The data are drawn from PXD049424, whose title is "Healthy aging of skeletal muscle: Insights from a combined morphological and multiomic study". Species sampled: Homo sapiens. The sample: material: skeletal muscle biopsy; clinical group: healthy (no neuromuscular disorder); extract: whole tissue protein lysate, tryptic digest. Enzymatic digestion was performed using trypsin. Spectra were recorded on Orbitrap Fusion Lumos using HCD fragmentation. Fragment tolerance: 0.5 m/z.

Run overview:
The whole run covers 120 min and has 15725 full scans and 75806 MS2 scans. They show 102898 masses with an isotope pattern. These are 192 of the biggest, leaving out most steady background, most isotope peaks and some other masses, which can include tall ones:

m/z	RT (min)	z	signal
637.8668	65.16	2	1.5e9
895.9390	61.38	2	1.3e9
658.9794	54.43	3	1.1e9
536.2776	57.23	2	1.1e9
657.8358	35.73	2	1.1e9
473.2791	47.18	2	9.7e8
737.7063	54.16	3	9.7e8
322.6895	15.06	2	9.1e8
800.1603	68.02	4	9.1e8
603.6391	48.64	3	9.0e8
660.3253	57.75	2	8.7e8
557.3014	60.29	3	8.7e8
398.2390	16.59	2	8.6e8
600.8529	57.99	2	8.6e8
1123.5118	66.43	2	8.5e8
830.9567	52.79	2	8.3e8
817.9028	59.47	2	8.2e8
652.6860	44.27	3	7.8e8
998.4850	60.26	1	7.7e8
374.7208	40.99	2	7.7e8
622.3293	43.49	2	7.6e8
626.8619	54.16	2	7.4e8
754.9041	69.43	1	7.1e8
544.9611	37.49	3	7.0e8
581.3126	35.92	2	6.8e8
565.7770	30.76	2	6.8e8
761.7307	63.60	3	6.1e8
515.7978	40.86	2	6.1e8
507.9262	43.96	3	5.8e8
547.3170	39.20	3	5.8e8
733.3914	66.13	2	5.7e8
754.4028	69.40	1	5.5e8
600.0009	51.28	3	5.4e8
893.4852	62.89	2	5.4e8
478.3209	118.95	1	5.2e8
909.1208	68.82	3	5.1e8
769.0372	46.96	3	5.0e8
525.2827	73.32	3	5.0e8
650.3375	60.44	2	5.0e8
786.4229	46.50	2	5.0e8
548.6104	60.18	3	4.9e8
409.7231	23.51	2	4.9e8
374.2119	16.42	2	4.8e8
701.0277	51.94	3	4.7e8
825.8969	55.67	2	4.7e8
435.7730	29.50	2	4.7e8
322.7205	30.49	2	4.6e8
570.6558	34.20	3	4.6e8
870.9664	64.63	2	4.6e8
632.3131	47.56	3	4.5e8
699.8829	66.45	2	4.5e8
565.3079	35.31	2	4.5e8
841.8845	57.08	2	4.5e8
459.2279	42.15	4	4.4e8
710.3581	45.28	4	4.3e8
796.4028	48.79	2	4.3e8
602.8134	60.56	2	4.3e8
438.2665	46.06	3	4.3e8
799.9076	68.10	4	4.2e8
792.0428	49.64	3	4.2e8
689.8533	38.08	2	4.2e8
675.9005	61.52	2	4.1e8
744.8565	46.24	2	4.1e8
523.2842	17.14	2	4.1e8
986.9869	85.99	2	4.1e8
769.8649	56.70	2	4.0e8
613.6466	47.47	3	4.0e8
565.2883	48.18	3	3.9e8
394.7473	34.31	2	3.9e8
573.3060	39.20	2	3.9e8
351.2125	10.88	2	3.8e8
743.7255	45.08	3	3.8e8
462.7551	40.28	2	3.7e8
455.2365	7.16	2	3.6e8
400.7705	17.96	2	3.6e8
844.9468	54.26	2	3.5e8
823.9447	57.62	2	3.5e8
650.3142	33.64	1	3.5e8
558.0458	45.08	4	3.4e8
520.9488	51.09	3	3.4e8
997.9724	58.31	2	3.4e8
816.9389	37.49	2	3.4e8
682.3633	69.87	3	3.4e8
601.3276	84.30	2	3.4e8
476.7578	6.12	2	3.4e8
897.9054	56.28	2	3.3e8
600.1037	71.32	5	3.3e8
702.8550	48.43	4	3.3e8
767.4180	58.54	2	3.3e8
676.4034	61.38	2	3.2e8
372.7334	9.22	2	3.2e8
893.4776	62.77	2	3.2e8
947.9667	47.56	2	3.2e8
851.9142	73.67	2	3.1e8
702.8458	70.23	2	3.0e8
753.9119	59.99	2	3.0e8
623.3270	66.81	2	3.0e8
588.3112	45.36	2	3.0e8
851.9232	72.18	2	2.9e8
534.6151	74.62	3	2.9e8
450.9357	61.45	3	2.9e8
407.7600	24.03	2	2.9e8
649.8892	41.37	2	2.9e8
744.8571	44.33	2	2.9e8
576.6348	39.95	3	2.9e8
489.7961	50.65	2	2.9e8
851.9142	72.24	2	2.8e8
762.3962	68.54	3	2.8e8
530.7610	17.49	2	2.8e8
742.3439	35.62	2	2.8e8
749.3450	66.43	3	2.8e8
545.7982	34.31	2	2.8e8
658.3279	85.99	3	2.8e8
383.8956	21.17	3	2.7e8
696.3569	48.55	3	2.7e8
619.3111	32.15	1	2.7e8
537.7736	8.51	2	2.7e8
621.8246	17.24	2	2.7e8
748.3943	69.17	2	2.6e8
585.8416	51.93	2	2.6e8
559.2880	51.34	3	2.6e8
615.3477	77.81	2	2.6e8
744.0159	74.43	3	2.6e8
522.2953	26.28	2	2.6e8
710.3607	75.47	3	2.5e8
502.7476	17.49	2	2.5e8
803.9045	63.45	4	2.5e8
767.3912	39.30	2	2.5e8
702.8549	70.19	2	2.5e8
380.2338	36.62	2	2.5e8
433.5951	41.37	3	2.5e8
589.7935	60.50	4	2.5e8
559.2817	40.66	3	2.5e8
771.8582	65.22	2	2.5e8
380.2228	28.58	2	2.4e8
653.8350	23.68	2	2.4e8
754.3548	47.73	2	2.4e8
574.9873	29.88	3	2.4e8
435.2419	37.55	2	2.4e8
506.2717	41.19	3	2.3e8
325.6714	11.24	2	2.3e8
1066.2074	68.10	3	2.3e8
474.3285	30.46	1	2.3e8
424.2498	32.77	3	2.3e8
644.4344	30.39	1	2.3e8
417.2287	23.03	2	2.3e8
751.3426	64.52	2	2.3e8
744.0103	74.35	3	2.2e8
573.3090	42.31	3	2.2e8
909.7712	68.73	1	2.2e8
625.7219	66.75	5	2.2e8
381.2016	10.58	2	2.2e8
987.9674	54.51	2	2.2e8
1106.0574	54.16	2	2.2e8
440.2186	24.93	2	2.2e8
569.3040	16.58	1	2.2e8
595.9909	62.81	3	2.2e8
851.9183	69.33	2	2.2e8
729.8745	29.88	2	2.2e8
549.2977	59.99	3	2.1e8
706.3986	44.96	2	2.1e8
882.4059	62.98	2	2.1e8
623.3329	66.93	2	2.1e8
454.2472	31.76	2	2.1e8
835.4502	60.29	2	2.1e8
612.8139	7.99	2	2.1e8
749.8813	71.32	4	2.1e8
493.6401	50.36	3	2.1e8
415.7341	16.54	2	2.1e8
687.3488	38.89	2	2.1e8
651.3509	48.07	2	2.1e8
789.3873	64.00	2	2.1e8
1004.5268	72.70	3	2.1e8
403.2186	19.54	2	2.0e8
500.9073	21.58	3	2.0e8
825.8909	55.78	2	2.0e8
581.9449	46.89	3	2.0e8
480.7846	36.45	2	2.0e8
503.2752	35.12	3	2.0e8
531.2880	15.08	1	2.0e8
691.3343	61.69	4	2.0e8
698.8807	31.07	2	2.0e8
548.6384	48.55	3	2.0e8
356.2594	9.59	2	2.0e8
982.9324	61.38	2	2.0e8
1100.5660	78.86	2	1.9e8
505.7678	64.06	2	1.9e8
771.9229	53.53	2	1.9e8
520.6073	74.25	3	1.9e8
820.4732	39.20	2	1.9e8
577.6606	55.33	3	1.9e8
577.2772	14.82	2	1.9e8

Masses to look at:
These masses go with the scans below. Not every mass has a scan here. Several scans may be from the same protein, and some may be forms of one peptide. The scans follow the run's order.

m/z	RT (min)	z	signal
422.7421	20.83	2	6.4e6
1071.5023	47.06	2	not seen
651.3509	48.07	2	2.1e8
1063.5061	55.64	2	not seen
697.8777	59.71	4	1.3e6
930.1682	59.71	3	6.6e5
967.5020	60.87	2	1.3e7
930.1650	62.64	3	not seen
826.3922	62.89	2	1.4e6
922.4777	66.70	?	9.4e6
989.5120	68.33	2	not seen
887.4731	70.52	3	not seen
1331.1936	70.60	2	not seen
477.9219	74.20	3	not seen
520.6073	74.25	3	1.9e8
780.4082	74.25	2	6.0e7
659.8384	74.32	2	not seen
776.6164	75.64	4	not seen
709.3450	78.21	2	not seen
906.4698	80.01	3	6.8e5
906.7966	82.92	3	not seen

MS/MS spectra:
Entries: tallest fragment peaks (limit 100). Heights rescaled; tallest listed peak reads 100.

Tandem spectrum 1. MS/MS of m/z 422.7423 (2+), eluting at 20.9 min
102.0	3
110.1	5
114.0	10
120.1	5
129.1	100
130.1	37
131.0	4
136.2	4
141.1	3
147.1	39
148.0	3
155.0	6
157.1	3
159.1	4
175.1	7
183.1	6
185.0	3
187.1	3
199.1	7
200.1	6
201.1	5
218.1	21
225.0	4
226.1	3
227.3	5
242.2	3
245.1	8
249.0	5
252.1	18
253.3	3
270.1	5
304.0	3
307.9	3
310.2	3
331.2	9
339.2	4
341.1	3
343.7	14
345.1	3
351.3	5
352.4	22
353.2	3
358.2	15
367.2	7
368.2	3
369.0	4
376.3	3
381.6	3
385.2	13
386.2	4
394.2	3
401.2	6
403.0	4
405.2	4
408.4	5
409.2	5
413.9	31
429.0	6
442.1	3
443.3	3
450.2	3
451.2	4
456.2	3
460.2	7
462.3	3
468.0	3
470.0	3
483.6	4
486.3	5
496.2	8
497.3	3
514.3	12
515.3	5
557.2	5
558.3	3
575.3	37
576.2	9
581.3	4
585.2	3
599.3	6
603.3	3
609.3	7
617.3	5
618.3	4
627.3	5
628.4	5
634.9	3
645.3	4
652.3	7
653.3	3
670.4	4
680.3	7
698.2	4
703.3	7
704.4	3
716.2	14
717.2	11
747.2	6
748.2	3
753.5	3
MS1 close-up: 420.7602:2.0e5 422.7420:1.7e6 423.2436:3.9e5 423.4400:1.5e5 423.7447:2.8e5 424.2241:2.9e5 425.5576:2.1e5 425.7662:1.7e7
Peptide matches:
  [Formyl]-IKDELAK: 0.90
What each peak is:
m/z 114.0: a1
m/z 129.1: y1-H2O
m/z 147.1: y1
m/z 218.1: y2
m/z 242.2: a2
m/z 252.1: b2-H2O
m/z 270.1: b2
m/z 331.2: y3
m/z 352.4: y6 2+
m/z 367.2: b3-H2O
m/z 385.2: b3
m/z 386.2: b3 isotope
m/z 413.9: prec-H2O 2+
m/z 443.3: y4-NH3
m/z 460.2: y4
m/z 514.3: b4
m/z 515.3: b4 isotope
m/z 575.3: y5
m/z 576.2: y5 isotope
m/z 609.3: b5-H2O
m/z 627.3: b5
m/z 703.3: y6
m/z 704.4: y6 isotope

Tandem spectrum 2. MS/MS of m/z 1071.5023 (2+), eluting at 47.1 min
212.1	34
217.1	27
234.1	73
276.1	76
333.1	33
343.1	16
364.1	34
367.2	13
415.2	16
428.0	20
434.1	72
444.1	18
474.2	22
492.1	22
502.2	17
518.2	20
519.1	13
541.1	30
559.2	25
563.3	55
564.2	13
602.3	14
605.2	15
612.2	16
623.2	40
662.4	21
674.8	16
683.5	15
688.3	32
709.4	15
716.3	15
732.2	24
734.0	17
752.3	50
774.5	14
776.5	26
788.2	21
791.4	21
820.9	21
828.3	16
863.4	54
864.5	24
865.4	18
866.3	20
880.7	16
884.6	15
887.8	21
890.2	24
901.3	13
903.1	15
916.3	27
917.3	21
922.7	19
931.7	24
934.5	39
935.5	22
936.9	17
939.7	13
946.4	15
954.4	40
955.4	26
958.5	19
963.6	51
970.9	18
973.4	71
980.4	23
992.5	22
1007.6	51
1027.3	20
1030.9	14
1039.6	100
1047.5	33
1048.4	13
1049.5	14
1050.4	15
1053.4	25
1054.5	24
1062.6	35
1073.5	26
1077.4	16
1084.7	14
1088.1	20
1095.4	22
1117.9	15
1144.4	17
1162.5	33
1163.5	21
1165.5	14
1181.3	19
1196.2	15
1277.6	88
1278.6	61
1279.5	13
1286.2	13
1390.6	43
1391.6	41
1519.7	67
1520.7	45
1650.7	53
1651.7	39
Peptide matches:
  SEM[Oxidation]KMEIDDLASNVETVSK: 0.99
What each peak is:
m/z 217.1: b2
m/z 234.1: y2
m/z 333.1: y3
m/z 364.1: b3
m/z 434.1: y4
m/z 474.2: b4-H2O
m/z 492.1: b4
m/z 563.3: y5
m/z 564.2: y5 isotope
m/z 605.2: b5-H2O
m/z 623.2: b5
m/z 662.4: y6
m/z 752.3: b6
m/z 776.5: y7
m/z 863.4: y8
m/z 864.5: y8 isotope
m/z 890.2: y16 2+
m/z 934.5: y9
m/z 935.5: y9 isotope
m/z 963.6: y17 2+
m/z 980.4: b8
m/z 1047.5: y10
m/z 1048.4: y10 isotope
m/z 1062.6: prec-H2O 2+
m/z 1077.4: b9-H2O
m/z 1095.4: b9
m/z 1162.5: y11
m/z 1163.5: y11 isotope
m/z 1277.6: y12
m/z 1278.6: y12 isotope
m/z 1390.6: y13
m/z 1391.6: y13 isotope
m/z 1519.7: y14
m/z 1520.7: y14 isotope
m/z 1650.7: y15
m/z 1651.7: y15 isotope

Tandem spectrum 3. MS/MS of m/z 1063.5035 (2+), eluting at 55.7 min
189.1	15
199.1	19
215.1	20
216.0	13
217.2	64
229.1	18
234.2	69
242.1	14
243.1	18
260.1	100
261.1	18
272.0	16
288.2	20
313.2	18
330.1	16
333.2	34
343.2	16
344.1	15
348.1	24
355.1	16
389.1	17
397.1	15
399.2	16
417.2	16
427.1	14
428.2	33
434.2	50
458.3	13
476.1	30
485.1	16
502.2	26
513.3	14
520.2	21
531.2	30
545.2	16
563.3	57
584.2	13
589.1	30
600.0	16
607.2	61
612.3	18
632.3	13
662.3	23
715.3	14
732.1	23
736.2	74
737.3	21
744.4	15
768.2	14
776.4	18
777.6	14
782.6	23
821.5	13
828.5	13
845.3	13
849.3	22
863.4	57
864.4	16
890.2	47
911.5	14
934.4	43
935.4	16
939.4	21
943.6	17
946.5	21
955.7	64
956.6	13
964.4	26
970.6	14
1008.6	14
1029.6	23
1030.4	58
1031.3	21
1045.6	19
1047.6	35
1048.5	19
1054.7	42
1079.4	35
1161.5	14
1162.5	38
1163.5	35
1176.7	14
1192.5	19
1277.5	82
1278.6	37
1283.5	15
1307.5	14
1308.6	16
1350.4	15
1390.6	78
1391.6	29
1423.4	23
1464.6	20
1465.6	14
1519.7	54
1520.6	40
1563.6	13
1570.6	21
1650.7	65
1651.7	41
Relative to scan 2, this peptide measures about 16.00 Da lighter. Shared peaks include that scan's y9, y10, y11, y12, y13, y14, y15 and y16 2+. Shifted by that mass: that scan's b3 to 348.1, b4 to 476.1, b5 to 607.2, b6 to 736.2, b8 to 964.4.
Peptide matches:
  SEMKMEIDDLASNVETVSK: 0.99
What each peak is:
m/z 189.1: a2
m/z 217.2: b2
m/z 234.2: y2
m/z 330.1: b3-H2O
m/z 333.2: y3
m/z 348.1: b3
m/z 417.2: y4-NH3
m/z 434.2: y4
m/z 458.3: b4-H2O
m/z 476.1: b4
m/z 563.3: y5
m/z 589.1: b5-H2O
m/z 607.2: b5
m/z 662.3: y6
m/z 736.2: b6
m/z 737.3: b6 isotope
m/z 776.4: y7
m/z 849.3: b7
m/z 863.4: y8
m/z 864.4: y8 isotope
m/z 890.2: y16 2+
m/z 934.4: y9
m/z 935.4: y9 isotope
m/z 955.7: y17 2+
m/z 964.4: b8
m/z 1047.6: y10
m/z 1048.5: y10 isotope
m/z 1054.7: prec-H2O 2+
m/z 1079.4: b9
m/z 1162.5: y11
m/z 1163.5: y11 isotope
m/z 1192.5: b10
m/z 1277.5: y12
m/z 1278.6: y12 isotope
m/z 1390.6: y13
m/z 1391.6: y13 isotope
m/z 1464.6: b13
m/z 1465.6: b13 isotope
m/z 1519.7: y14
m/z 1520.6: y14 isotope
m/z 1563.6: b14
m/z 1650.7: y15
m/z 1651.7: y15 isotope

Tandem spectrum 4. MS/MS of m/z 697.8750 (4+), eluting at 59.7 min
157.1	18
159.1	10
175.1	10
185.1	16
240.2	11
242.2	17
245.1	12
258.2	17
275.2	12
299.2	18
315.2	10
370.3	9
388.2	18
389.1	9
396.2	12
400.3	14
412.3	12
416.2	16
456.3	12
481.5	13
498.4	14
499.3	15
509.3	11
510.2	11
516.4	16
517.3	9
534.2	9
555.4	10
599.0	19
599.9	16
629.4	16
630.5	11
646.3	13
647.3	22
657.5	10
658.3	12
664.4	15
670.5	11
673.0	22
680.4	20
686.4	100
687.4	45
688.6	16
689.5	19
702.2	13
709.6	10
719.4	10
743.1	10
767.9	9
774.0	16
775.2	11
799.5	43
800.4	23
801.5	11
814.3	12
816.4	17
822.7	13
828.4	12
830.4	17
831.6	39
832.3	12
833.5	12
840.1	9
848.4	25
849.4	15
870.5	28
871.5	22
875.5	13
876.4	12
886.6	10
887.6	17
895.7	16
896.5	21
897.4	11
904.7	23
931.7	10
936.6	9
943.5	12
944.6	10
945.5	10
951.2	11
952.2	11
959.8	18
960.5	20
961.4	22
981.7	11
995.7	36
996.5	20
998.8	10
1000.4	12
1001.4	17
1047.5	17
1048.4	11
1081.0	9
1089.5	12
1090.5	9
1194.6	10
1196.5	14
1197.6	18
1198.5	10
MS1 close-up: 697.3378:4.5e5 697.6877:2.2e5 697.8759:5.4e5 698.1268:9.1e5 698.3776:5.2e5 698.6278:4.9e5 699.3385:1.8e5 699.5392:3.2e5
Peptide matches:
  KEFEISNLQSKIEDEQALGIQLQK: 0.99
What each peak is:
m/z 258.2: b2
m/z 275.2: y2
m/z 370.3: y3-H2O
m/z 388.2: y3
m/z 499.3: y4-NH3
m/z 534.2: b4
m/z 629.4: y5
m/z 647.3: b5
m/z 686.4: y6
m/z 687.4: y6 isotope
m/z 709.6: b12 2+
m/z 743.1: y13 2+
m/z 774.0: b13 2+
m/z 799.5: y7
m/z 800.4: y7 isotope
m/z 831.6: b14 2+
m/z 848.4: b7
m/z 849.4: b7 isotope
m/z 870.5: y8
m/z 943.5: b8-H2O
m/z 961.4: b8
m/z 995.7: b17 2+
m/z 1089.5: b9
m/z 1090.5: b9 isotope

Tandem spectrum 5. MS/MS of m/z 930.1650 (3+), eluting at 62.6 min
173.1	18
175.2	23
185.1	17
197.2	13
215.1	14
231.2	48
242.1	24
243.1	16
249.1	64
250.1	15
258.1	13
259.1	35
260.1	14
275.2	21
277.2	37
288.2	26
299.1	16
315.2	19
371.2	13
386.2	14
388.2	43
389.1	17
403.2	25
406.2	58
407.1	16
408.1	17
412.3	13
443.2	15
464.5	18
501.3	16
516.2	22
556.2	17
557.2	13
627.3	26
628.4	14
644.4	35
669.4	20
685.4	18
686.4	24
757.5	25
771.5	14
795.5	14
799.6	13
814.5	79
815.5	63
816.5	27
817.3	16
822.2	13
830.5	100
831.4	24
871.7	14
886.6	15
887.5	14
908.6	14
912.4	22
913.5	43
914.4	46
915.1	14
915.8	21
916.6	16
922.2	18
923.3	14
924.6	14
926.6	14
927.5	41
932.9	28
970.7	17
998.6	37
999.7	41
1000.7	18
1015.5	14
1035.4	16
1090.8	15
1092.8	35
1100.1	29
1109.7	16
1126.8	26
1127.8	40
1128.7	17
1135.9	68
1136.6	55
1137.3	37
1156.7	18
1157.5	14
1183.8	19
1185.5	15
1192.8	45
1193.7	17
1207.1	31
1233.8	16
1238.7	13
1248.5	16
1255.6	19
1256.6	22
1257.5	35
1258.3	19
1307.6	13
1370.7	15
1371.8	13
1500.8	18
Peptide matches:
  EFEISNLQSKIEDEQALGIQLQKK: 0.99
What each peak is:
m/z 249.1: a2
m/z 258.1: y2-NH3
m/z 275.2: y2
m/z 277.2: b2
m/z 386.2: y3-NH3
m/z 388.2: b3-H2O
m/z 403.2: y3
m/z 406.2: b3
m/z 407.1: b3 isotope
m/z 464.5: y8 2+
m/z 501.3: b4-H2O
m/z 644.4: y5
m/z 686.4: y12 2+
m/z 757.5: y6
m/z 814.5: y7
m/z 914.4: y16 2+
m/z 927.5: y8
m/z 998.6: y9
m/z 1035.4: y18 2+
m/z 1109.7: y10-NH3
m/z 1126.8: y10 or y20-H2O 2+
m/z 1135.9: y20 2+
m/z 1137.3: b20 2+
m/z 1238.7: y11-NH3
m/z 1255.6: y11
m/z 1256.6: y22 2+
m/z 1257.5: b22 2+
m/z 1370.7: y12
m/z 1371.8: y12 isotope

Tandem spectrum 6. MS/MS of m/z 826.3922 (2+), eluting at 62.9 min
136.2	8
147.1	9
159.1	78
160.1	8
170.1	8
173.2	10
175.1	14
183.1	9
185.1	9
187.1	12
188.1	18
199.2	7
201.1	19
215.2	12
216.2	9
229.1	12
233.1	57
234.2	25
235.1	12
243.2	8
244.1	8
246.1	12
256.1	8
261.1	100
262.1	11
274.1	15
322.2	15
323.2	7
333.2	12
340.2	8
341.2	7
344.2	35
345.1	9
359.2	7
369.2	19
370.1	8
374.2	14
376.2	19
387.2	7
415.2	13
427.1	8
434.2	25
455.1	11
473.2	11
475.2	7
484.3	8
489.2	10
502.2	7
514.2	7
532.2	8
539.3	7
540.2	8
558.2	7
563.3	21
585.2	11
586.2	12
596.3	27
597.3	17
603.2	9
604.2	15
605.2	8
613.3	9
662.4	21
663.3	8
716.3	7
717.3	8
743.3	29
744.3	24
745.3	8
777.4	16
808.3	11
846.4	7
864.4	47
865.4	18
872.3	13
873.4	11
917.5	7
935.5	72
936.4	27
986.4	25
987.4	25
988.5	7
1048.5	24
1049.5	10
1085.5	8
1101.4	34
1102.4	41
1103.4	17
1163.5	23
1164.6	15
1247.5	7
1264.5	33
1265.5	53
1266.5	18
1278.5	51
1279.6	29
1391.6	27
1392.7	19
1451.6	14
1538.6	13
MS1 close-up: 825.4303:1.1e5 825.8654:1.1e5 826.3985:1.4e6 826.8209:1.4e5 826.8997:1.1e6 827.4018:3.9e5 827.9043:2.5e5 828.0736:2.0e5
Compared with scan 3, this peptide measures about 474.22 Da lighter. Shared peaks include scan 3's y3, y4, y5 and y6.
Peptide matches:
  MEIDDLASN[Deamidated]VETVSK: 0.98
What each peak is:
m/z 147.1: y1
m/z 233.1: a2
m/z 243.2: b2-H2O
m/z 261.1: b2
m/z 333.2: y3
m/z 374.2: b3
m/z 434.2: y4
m/z 489.2: b4
m/z 563.3: y5
m/z 586.2: b5-H2O
m/z 604.2: b5
m/z 605.2: b5 isotope
m/z 662.4: y6
m/z 663.3: y6 isotope
m/z 717.3: b6
m/z 777.4: y7
m/z 846.4: y8-H2O
m/z 864.4: y8
m/z 865.4: y8 isotope
m/z 917.5: y9-H2O
m/z 935.5: y9
m/z 936.4: y9 isotope
m/z 1048.5: y10
m/z 1049.5: y10 isotope
m/z 1163.5: y11
m/z 1164.6: y11 isotope
m/z 1278.5: y12
m/z 1279.6: y12 isotope
m/z 1391.6: y13
m/z 1392.7: y13 isotope

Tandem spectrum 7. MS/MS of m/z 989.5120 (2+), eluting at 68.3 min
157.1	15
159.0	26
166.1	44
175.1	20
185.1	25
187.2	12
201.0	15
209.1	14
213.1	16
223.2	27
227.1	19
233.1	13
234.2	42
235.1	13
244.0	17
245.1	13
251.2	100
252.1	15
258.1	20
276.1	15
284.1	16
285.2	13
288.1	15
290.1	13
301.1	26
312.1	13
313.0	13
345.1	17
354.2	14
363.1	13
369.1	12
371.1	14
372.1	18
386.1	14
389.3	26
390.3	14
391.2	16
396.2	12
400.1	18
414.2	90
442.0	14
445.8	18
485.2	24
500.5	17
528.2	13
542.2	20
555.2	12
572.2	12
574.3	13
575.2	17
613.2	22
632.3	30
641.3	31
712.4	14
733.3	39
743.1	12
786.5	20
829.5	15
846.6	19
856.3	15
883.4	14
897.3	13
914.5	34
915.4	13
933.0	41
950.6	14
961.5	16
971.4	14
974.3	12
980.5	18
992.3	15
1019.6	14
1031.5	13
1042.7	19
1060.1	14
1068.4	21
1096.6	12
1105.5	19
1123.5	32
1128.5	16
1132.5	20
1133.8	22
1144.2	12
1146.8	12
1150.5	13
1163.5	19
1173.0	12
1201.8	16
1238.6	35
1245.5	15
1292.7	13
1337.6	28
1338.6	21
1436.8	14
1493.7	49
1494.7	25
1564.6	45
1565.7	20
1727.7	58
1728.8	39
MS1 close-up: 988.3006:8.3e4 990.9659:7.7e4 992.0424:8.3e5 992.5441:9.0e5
Peptide matches:
  IHYAGVVDYNITGWLEK: 0.99
What each peak is:
m/z 159.0: imm(W)
m/z 223.2: a2
m/z 233.1: b2-H2O
m/z 251.2: b2
m/z 258.1: y2-H2O
m/z 276.1: y2
m/z 371.1: y3-H2O
m/z 372.1: y3-NH3
m/z 386.1: a3
m/z 389.3: y3
m/z 396.2: b3-H2O
m/z 414.2: b3
m/z 485.2: b4
m/z 542.2: b5
m/z 575.2: y4
m/z 632.3: y5
m/z 641.3: b6
m/z 712.4: a7
m/z 733.3: y6
m/z 933.0: y16 2+
m/z 980.5: prec-H2O 2+
m/z 1105.5: y9-H2O
m/z 1123.5: y9
m/z 1132.5: b10
m/z 1238.6: y10
m/z 1245.5: b11
m/z 1337.6: y11
m/z 1338.6: y11 isotope
m/z 1436.8: y12
m/z 1493.7: y13
m/z 1494.7: y13 isotope
m/z 1564.6: y14
m/z 1565.7: y14 isotope
m/z 1727.7: y15
m/z 1728.8: y15 isotope

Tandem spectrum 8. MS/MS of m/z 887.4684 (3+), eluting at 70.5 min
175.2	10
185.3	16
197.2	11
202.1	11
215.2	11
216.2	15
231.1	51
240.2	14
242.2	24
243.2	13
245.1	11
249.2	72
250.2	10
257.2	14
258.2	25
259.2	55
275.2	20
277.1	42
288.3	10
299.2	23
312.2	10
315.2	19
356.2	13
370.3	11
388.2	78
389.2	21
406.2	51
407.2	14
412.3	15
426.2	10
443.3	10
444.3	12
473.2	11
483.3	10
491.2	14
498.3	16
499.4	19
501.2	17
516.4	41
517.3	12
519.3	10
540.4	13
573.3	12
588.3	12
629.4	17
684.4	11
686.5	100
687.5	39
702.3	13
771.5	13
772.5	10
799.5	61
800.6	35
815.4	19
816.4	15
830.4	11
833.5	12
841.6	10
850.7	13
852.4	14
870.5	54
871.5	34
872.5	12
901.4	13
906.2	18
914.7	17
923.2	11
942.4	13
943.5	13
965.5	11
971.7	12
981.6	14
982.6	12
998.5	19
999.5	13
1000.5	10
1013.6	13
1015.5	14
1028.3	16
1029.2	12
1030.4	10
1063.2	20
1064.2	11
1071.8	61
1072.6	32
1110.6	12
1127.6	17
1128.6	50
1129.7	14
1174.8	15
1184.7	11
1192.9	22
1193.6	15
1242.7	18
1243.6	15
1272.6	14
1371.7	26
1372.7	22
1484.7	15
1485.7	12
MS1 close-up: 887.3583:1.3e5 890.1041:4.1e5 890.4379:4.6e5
Compared with scan 4, the neutral mass is about 128.09 Da lighter. Shared peaks include that scan's y2, y3, y5, y6, y7 and y8. Moved by the same mass: scan 4's b4 to 406.2 (b3 here), b5 to 519.3 (b4 here), b8 to 833.5 (b7 here).
Peptide matches:
  EFEISNLQSKIEDEQALGIQLQK: 0.99
What each peak is:
m/z 249.2: a2
m/z 257.2: y2-H2O
m/z 258.2: y2-NH3
m/z 275.2: y2
m/z 277.1: b2
m/z 315.2: y5 2+
m/z 370.3: y3-H2O
m/z 388.2: y3
m/z 389.2: y3 isotope
m/z 406.2: b3
m/z 407.2: b3 isotope
m/z 491.2: a4
m/z 498.3: y4-H2O
m/z 499.4: y4-NH3
m/z 516.4: y4
m/z 517.3: y4 isotope
m/z 519.3: b4
m/z 588.3: b5-H2O
m/z 629.4: y5
m/z 686.5: y6
m/z 687.5: y6 isotope
m/z 702.3: b6-H2O
m/z 799.5: y7
m/z 800.6: y7 isotope
m/z 815.4: b7-H2O
m/z 833.5: b7
m/z 850.7: y15 2+
m/z 870.5: y8
m/z 871.5: y8 isotope
m/z 914.7: y16 2+
m/z 943.5: b8-H2O
m/z 981.6: y9-NH3
m/z 998.5: y9
m/z 999.5: y9 isotope
m/z 1028.3: y18 2+
m/z 1071.8: y19 2+
m/z 1110.6: y10-NH3
m/z 1127.6: y10
m/z 1192.9: y21 2+
m/z 1193.6: b21 2+
m/z 1242.7: y11
m/z 1243.6: y11 isotope
m/z 1371.7: y12
m/z 1372.7: y12 isotope
m/z 1484.7: y13
m/z 1485.7: y13 isotope

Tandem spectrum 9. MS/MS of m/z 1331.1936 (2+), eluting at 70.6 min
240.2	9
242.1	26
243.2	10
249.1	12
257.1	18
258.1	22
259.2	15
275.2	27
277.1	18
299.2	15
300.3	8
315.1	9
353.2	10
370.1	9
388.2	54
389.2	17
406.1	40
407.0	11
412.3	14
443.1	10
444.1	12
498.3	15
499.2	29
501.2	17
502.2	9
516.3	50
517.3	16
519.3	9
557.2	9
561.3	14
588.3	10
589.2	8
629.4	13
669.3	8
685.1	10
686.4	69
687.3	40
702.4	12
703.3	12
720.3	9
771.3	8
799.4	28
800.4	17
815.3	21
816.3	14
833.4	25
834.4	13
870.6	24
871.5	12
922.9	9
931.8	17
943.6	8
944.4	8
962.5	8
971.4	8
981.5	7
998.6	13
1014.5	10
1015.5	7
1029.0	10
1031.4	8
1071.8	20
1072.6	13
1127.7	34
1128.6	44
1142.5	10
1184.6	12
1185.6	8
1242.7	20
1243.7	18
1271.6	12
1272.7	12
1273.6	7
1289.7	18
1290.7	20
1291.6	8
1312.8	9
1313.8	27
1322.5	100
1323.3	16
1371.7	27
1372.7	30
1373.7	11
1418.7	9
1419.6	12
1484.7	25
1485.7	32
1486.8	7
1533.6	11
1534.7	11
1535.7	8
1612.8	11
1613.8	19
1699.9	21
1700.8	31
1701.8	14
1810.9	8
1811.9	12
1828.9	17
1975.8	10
Compared with scan 8, this peptide measures about 0.99 Da heavier. Shared peaks include that scan's y6, y7, y8, y9, y10, y11, y12 and y13.
Peptide matches:
  EFEISNLQ[Deamidated]SKIEDEQALGIQLQK: 0.85
What each peak is:
m/z 249.1: a2
m/z 257.1: y2-H2O
m/z 258.1: y2-NH3
m/z 275.2: y2
m/z 277.1: b2
m/z 388.2: y3 or b3-H2O
m/z 406.1: b3
m/z 407.0: b3 isotope
m/z 498.3: y4-H2O
m/z 499.2: y4-NH3
m/z 501.2: b4-H2O
m/z 516.3: y4
m/z 517.3: y4 isotope
m/z 519.3: b4
m/z 588.3: b5-H2O
m/z 629.4: y5
m/z 669.3: y6-NH3
m/z 686.4: y6
m/z 687.3: y6 isotope
m/z 702.4: b6-H2O
m/z 720.3: b6
m/z 799.4: y7
m/z 800.4: y7 isotope
m/z 815.3: b7-H2O
m/z 833.4: b7
m/z 834.4: b7 isotope
m/z 870.6: y8
m/z 871.5: y8 isotope
m/z 962.5: b8
m/z 971.4: y17 2+
m/z 981.5: y9-NH3
m/z 998.6: y9
m/z 1031.4: b9-H2O
m/z 1127.7: y10
m/z 1128.6: y20 2+
m/z 1242.7: y11
m/z 1243.7: y11 isotope
m/z 1290.7: b11
m/z 1291.6: b11 isotope
m/z 1322.5: prec-H2O 2+
m/z 1371.7: y12
m/z 1419.6: b12
m/z 1484.7: y13
m/z 1612.8: y14
m/z 1699.9: y15
m/z 1810.9: y16-H2O
m/z 1828.9: y16
m/z 1975.8: b17

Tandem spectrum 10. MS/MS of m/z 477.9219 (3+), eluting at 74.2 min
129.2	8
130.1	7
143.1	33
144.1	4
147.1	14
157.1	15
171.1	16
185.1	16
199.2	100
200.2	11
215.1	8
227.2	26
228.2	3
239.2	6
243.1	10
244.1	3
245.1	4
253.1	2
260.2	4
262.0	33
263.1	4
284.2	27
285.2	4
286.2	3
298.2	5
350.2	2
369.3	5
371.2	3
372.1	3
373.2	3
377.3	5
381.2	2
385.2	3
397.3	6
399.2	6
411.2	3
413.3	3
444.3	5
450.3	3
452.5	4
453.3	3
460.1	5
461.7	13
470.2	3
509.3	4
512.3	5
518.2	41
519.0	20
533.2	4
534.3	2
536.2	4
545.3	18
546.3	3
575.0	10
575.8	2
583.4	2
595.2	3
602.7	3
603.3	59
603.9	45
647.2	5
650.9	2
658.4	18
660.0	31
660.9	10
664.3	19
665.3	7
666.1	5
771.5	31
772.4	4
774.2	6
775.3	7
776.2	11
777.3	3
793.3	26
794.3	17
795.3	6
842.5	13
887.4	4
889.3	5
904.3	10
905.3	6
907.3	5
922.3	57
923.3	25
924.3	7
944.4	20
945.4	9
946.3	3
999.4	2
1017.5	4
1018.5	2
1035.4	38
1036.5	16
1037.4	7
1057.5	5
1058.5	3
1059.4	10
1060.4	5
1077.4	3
Peptide matches:
  LLGLLEEMRDDK: 0.99
What each peak is:
m/z 147.1: y1
m/z 199.2: a2
m/z 227.2: b2
m/z 245.1: y2-NH3
m/z 262.0: y2
m/z 284.2: b3
m/z 461.7: y7 2+
m/z 518.2: y8 2+
m/z 533.2: y4
m/z 575.0: y9 2+
m/z 603.3: y10 2+
m/z 647.2: y5-NH3
m/z 660.0: y11 2+
m/z 664.3: y5
m/z 665.3: y5 isotope
m/z 793.3: y6
m/z 794.3: y6 isotope
m/z 904.3: y7-H2O
m/z 922.3: y7
m/z 923.3: y7 isotope
m/z 1035.4: y8
m/z 1036.5: y8 isotope

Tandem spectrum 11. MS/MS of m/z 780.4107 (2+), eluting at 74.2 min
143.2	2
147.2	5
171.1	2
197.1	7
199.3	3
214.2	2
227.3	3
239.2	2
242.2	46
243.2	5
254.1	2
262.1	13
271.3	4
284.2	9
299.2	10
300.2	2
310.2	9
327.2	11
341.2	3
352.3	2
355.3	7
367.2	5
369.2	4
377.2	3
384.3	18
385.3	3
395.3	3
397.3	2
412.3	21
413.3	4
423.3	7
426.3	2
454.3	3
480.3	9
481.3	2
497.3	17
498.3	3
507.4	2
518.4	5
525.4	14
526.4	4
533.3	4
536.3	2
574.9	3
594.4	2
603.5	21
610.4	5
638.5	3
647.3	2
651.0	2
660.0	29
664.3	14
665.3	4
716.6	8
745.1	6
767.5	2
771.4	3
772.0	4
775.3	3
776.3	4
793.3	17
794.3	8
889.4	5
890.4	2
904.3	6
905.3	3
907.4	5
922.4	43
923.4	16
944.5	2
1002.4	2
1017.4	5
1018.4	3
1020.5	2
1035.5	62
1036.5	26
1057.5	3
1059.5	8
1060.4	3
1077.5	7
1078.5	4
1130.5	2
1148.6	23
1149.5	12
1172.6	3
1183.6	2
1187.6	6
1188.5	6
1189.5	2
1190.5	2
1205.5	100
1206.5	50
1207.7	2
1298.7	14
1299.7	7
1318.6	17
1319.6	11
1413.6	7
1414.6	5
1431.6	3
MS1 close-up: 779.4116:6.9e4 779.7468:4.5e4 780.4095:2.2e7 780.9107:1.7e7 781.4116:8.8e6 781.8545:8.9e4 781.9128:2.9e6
Against scan 10, the neutral mass is about 128.06 Da heavier. The peaks in common include that scan's y5, y6, y7, y8, y8 2+, y9 2+, y10 2+ and y11 2+. Moved by the same mass: scan 10's b2 to 355.3 (b4 here), b3 to 412.3 (b5 here).
Peptide matches:
  AGLLGLLEEMRDDK: 0.99
What each peak is:
m/z 147.2: y1
m/z 214.2: a3
m/z 242.2: b3
m/z 262.1: y2
m/z 327.2: a4
m/z 355.3: b4
m/z 377.2: y3
m/z 384.3: a5
m/z 412.3: b5
m/z 413.3: b5 isotope
m/z 497.3: a6
m/z 507.4: b6-H2O
m/z 518.4: y8 2+
m/z 525.4: b6
m/z 526.4: b6 isotope
m/z 533.3: y4
m/z 574.9: y9 2+
m/z 603.5: y10 2+
m/z 610.4: a7
m/z 638.5: b7
m/z 647.3: y5-NH3
m/z 660.0: y11 2+
m/z 664.3: y5
m/z 665.3: y5 isotope
m/z 716.6: y12 2+
m/z 767.5: b8
m/z 771.4: prec-H2O 2+
m/z 775.3: y6-H2O
m/z 776.3: y6-NH3
m/z 793.3: y6
m/z 794.3: y6 isotope
m/z 904.3: y7-H2O
m/z 922.4: y7
m/z 923.4: y7 isotope
m/z 1017.4: y8-H2O
m/z 1035.5: y8
m/z 1036.5: y8 isotope
m/z 1130.5: y9-H2O
m/z 1148.6: y9
m/z 1149.5: y9 isotope
m/z 1183.6: b11
m/z 1187.6: y10-H2O
m/z 1188.5: y10-NH3
m/z 1189.5: y10-NH3 isotope
m/z 1205.5: y10
m/z 1206.5: y10 isotope
m/z 1298.7: b12
m/z 1299.7: b12 isotope
m/z 1318.6: y11
m/z 1319.6: y11 isotope
m/z 1413.6: b13

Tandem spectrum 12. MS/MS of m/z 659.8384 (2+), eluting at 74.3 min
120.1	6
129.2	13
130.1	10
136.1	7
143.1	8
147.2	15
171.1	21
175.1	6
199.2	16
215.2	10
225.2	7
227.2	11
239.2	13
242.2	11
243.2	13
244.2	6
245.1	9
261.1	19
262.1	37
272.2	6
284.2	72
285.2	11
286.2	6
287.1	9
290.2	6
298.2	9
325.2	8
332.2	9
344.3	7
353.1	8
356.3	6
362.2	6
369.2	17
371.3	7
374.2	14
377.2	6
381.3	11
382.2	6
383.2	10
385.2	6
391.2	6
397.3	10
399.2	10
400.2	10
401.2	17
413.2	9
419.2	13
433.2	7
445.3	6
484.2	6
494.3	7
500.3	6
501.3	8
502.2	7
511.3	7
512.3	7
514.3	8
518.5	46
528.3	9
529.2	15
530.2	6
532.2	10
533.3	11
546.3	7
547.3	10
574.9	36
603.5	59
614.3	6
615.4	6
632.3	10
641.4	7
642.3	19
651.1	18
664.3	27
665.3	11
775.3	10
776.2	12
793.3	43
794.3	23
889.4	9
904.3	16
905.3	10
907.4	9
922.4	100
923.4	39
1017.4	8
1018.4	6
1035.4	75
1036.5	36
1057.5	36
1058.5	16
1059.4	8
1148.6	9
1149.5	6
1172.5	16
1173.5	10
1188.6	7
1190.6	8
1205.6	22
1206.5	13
Against scan 10, the neutral mass is about 113.08 Da lighter. Recurring here: scan 10's y4, y5, y6, y7, y8, y8 2+, y9 2+ and y10 2+. Moved by the same mass: scan 10's b3 to 171.1 (b2 here).
Peptide matches:
  LGLLEEMRDDK: 0.99
What each peak is:
m/z 129.2: y1-H2O
m/z 143.1: a2
m/z 147.2: y1
m/z 171.1: b2
m/z 245.1: y2-NH3
m/z 262.1: y2
m/z 284.2: b3
m/z 369.2: a4
m/z 377.2: y3
m/z 397.3: b4
m/z 518.5: y8 2+
m/z 533.3: y4
m/z 574.9: y9 2+
m/z 603.5: y10 2+
m/z 651.1: prec-H2O 2+
m/z 664.3: y5
m/z 665.3: y5 isotope
m/z 775.3: y6-H2O
m/z 793.3: y6
m/z 794.3: y6 isotope
m/z 922.4: y7
m/z 923.4: y7 isotope
m/z 1017.4: y8-H2O
m/z 1035.4: y8
m/z 1036.5: y8 isotope
m/z 1057.5: b9
m/z 1058.5: b9 isotope
m/z 1148.6: y9
m/z 1149.5: y9 isotope
m/z 1172.5: b10
m/z 1173.5: b10 isotope
m/z 1188.6: y10-NH3
m/z 1205.6: y10
m/z 1206.5: y10 isotope

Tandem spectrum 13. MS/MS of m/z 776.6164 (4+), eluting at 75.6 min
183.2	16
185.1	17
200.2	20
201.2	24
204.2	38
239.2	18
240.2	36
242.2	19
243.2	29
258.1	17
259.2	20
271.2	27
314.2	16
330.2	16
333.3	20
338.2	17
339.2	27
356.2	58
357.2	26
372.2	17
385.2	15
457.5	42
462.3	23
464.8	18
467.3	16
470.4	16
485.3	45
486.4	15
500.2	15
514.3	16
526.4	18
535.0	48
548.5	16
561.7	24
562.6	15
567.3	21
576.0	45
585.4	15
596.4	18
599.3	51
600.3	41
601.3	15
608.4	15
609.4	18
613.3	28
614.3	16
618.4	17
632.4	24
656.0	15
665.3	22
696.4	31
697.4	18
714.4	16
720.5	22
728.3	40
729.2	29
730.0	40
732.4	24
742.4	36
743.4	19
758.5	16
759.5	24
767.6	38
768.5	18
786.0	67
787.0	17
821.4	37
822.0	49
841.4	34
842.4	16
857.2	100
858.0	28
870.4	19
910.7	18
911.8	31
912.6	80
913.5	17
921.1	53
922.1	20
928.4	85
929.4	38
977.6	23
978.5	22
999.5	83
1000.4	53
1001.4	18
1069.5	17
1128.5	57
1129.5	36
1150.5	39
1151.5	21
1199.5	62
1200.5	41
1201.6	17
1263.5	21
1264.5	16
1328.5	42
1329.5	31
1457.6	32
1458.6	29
Peptide matches:
  KQVEQEKC[Trioxidation]ELQAALEEAEASLEHEEGK: 0.45
  KQVEQEKC[Trioxidation]EIQAALEEAEASLEHEEGK: 0.45
Mass alone cannot separate the I and L versions.
What each peak is for the first candidate:
m/z 204.2: y2
m/z 239.2: b2-H2O
m/z 243.2: b4 2+
m/z 333.3: y3
m/z 338.2: b3-H2O
m/z 339.2: b3-NH3
m/z 356.2: b3
m/z 462.3: y4
m/z 467.3: b4-H2O
m/z 485.3: b4
m/z 486.4: b4 isotope
m/z 500.2: y9 2+
m/z 576.0: b9 2+
m/z 599.3: y5
m/z 613.3: b5
m/z 632.4: b10 2+
m/z 696.4: b11 2+
m/z 714.4: a6
m/z 728.3: y6
m/z 742.4: b6
m/z 743.4: b6 isotope
m/z 758.5: b13-H2O 2+
m/z 767.6: b13 2+
m/z 786.0: y14 2+
m/z 821.4: y15 2+
m/z 841.4: y7
m/z 842.4: y7 isotope
m/z 857.2: y16 2+
m/z 870.4: b7
m/z 921.1: y17 2+
m/z 928.4: y8
m/z 929.4: y8 isotope
m/z 977.6: y18 2+
m/z 999.5: y9
m/z 1000.4: y9 isotope
m/z 1128.5: y10
m/z 1129.5: y10 isotope
m/z 1150.5: b9
m/z 1151.5: b9 isotope
m/z 1199.5: y11
m/z 1200.5: y11 isotope
m/z 1263.5: b10
m/z 1264.5: b10 isotope
m/z 1328.5: y12
m/z 1329.5: y12 isotope
m/z 1457.6: y13
m/z 1458.6: y13 isotope

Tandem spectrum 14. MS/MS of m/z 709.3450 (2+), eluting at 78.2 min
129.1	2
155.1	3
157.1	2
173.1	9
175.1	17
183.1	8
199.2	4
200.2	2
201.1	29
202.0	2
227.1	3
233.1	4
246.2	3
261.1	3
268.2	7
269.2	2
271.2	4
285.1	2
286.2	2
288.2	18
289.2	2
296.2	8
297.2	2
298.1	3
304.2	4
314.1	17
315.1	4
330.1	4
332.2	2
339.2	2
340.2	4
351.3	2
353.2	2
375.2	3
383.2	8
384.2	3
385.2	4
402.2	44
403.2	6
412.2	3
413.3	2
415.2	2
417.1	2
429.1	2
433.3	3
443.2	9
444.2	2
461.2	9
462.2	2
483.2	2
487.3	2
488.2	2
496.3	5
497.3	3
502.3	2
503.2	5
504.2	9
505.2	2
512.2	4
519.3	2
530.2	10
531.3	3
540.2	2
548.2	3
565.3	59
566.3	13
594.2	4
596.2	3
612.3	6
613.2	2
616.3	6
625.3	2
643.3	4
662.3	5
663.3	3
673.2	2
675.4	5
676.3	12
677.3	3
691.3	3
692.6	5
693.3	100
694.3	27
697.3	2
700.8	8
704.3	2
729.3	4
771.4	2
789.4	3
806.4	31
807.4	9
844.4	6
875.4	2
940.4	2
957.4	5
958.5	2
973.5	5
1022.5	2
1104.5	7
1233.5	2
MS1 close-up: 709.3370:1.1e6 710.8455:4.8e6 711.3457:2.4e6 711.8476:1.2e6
Peptide matches:
  EAIFC[Trioxidation]IQYNIR: 0.90
What each peak is:
m/z 157.1: y1-H2O
m/z 173.1: a2
m/z 175.1: y1
m/z 183.1: b2-H2O
m/z 201.1: b2
m/z 271.2: y2-NH3
m/z 288.2: y2
m/z 296.2: b3-H2O
m/z 314.1: b3
m/z 385.2: y3-NH3
m/z 402.2: y3
m/z 403.2: y3 isotope
m/z 433.3: a4
m/z 443.2: b4-H2O
m/z 444.2: b4-H2O isotope
m/z 461.2: b4
m/z 462.2: b4 isotope
m/z 548.2: y4-NH3
m/z 565.3: y4
m/z 566.3: y4 isotope
m/z 594.2: b5-H2O
m/z 612.3: b5
m/z 613.2: b5 isotope
m/z 675.4: y5-H2O
m/z 676.3: y5-NH3
m/z 677.3: y5-NH3 isotope
m/z 693.3: y5
m/z 694.3: y5 isotope
m/z 789.4: y6-NH3
m/z 806.4: y6
m/z 807.4: y6 isotope
m/z 940.4: y7-NH3
m/z 957.4: y7
m/z 958.5: y7 isotope
m/z 1104.5: y8

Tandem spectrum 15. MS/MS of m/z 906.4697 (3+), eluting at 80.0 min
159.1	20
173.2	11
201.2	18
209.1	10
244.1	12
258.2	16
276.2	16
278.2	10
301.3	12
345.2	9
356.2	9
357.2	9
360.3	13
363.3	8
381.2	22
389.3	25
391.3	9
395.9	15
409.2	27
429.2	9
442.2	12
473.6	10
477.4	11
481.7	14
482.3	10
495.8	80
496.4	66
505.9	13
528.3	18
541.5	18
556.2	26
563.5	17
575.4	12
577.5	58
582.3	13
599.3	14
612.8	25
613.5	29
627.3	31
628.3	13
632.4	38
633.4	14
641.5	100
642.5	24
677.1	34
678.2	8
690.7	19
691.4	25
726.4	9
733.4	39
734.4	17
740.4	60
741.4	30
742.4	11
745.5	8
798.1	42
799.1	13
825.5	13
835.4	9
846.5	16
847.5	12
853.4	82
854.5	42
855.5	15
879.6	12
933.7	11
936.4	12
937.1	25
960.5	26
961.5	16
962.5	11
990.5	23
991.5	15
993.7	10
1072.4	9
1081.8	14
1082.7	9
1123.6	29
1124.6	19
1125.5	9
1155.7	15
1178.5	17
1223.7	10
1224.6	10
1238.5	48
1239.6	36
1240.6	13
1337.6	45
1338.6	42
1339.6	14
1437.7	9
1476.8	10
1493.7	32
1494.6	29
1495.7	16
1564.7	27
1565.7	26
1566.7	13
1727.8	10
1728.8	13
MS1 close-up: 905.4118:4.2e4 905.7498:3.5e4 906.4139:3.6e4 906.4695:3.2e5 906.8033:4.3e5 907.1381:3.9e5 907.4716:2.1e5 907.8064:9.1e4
Against scan 7, the neutral mass is about 739.38 Da heavier. Shared peaks include scan 7's y5, y6, y9, y10, y11, y13, y14 and y15. Shifted by that mass: scan 7's b2 to 990.5 (b9 here), b4 to 1224.6 (b11 here).
Peptide matches:
  AEAHFALIHYAGVVDYNITGWLEK: 0.90
What each peak is:
m/z 159.1: imm(W)
m/z 173.2: a2
m/z 201.2: b2
m/z 244.1: a3
m/z 258.2: y2-H2O
m/z 276.2: y2
m/z 389.3: y3
m/z 409.2: b4
m/z 495.8: b9 2+
m/z 556.2: b5
m/z 575.4: y4
m/z 577.5: b10 2+
m/z 599.3: a6
m/z 612.8: b11 2+
m/z 627.3: b6
m/z 628.3: b6 isotope
m/z 632.4: y5
m/z 633.4: y5 isotope
m/z 641.5: b12 2+
m/z 733.4: y6
m/z 734.4: y6 isotope
m/z 740.4: b7 or b14 2+
m/z 798.1: b15 2+
m/z 825.5: a8
m/z 835.4: b8-H2O
m/z 846.5: y7
m/z 853.4: b8
m/z 854.5: b8 isotope
m/z 879.6: b16 2+
m/z 936.4: b17 2+
m/z 960.5: y8
m/z 961.5: y8 isotope
m/z 990.5: b9
m/z 991.5: b9 isotope
m/z 1081.8: y19 2+
m/z 1123.6: y9
m/z 1124.6: y9 isotope
m/z 1223.7: y21 2+
m/z 1224.6: b11
m/z 1238.5: y10
m/z 1239.6: y10 isotope
m/z 1337.6: y11
m/z 1338.6: y11 isotope
m/z 1493.7: y13
m/z 1494.6: y13 isotope
m/z 1564.7: y14
m/z 1565.7: y14 isotope
m/z 1727.8: y15
m/z 1728.8: y15 isotope

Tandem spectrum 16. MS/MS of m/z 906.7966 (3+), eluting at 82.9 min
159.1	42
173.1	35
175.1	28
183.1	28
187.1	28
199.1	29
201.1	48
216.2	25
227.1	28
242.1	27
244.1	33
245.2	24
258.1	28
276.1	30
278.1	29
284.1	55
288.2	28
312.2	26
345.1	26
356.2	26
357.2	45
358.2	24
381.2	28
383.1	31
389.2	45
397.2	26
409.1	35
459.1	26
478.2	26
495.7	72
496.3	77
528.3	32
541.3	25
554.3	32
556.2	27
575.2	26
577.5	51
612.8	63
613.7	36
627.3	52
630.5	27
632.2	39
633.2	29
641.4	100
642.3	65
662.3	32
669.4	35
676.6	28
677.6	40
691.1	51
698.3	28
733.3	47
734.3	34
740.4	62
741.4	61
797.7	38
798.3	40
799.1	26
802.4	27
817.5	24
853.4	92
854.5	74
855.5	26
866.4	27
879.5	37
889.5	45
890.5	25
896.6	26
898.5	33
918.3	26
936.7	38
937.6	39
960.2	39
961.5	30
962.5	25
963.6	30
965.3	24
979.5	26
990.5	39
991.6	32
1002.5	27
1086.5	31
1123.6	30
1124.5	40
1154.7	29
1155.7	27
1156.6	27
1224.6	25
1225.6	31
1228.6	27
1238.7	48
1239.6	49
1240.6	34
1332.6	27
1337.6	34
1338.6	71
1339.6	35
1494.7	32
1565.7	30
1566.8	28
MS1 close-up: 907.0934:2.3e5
Peptide matches:
  AEAHFALIHYAGVVDYNITGWLEK at M+1: 0.70
  AEAHFALIHYAGVVDYN[Deamidated]ITGWLEK: 0.15
The 1 Da shift has two readings: isotope or deamidation.
What each peak is for the first candidate:
m/z 159.1: imm(W)
m/z 173.1: a2
m/z 183.1: b2-H2O
m/z 201.1: b2
m/z 244.1: a3
m/z 258.1: y2-H2O
m/z 276.1: y2
m/z 288.2: y4 2+
m/z 381.2: a4
m/z 389.2: y3
m/z 409.1: b4
m/z 495.7: b9 2+
m/z 556.2: b5
m/z 575.2: y4
m/z 577.5: b10 2+
m/z 612.8: b11 2+
m/z 627.3: b6
m/z 632.2: y5
m/z 641.4: b12 2+
m/z 662.3: b18 3+
m/z 669.4: y11 2+
m/z 691.1: b13 2+
m/z 733.3: y6
m/z 740.4: b7 or b14 2+
m/z 798.3: b15 2+
m/z 853.4: b8
m/z 879.5: b16 2+
m/z 936.7: b17 2+
m/z 990.5: b9
m/z 1123.6: y9
m/z 1224.6: b11
m/z 1238.7: y10
m/z 1337.6: y11

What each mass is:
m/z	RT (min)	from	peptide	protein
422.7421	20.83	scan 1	[Formyl]-IKDELAK	MYH2
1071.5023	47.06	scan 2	SEM[Oxidation]KMEIDDLASNVETVSK	MYH2
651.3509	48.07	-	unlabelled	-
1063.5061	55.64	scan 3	SEMKMEIDDLASNVETVSK	MYH2
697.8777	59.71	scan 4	KEFEISNLQSKIEDEQALGIQLQK	MYH2
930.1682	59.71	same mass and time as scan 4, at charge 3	KEFEISNLQSKIEDEQALGIQLQK	MYH2
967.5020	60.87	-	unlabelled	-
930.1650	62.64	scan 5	EFEISNLQSKIEDEQALGIQLQKK	MYH2
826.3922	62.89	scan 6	MEIDDLASN[Deamidated]VETVSK	MYH2
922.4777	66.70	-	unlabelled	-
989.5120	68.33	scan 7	IHYAGVVDYNITGWLEK	MYH2
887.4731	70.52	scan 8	EFEISNLQSKIEDEQALGIQLQK	MYH2
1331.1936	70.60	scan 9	EFEISNLQ[Deamidated]SKIEDEQALGIQLQK	MYH2
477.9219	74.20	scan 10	LLGLLEEMRDDK	MYH2
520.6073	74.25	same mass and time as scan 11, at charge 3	AGLLGLLEEMRDDK	MYH2
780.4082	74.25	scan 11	AGLLGLLEEMRDDK	MYH2
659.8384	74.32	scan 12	LGLLEEMRDDK	MYH2
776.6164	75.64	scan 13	KQVEQEKC[Trioxidation]ELQAALEEAEASLEHEEGK (I or L uncertain)	MYH2 (or a close relative)
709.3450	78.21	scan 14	EAIFC[Trioxidation]IQYNIR	MYH2
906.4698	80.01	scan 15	AEAHFALIHYAGVVDYNITGWLEK	MYH2
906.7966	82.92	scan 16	AEAHFALIHYAGVVDYNITGWLEK at M+1 (uncertain)	MYH2

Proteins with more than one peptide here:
- Scans 1, 2, 3, 4, 5, 6, 7, 8, 9, 10, 11, 12, 13, 14, 15 and 16: 13 peptides of Myosin-2 (MYH2, Q9UKX2). These scans cover residues 576-599, 773-786, 815-825, 865-871, 1089-1113, 1228-1246 and 1537-1563 of its 1941 residues. 1 of the peptides could also come from a close relative.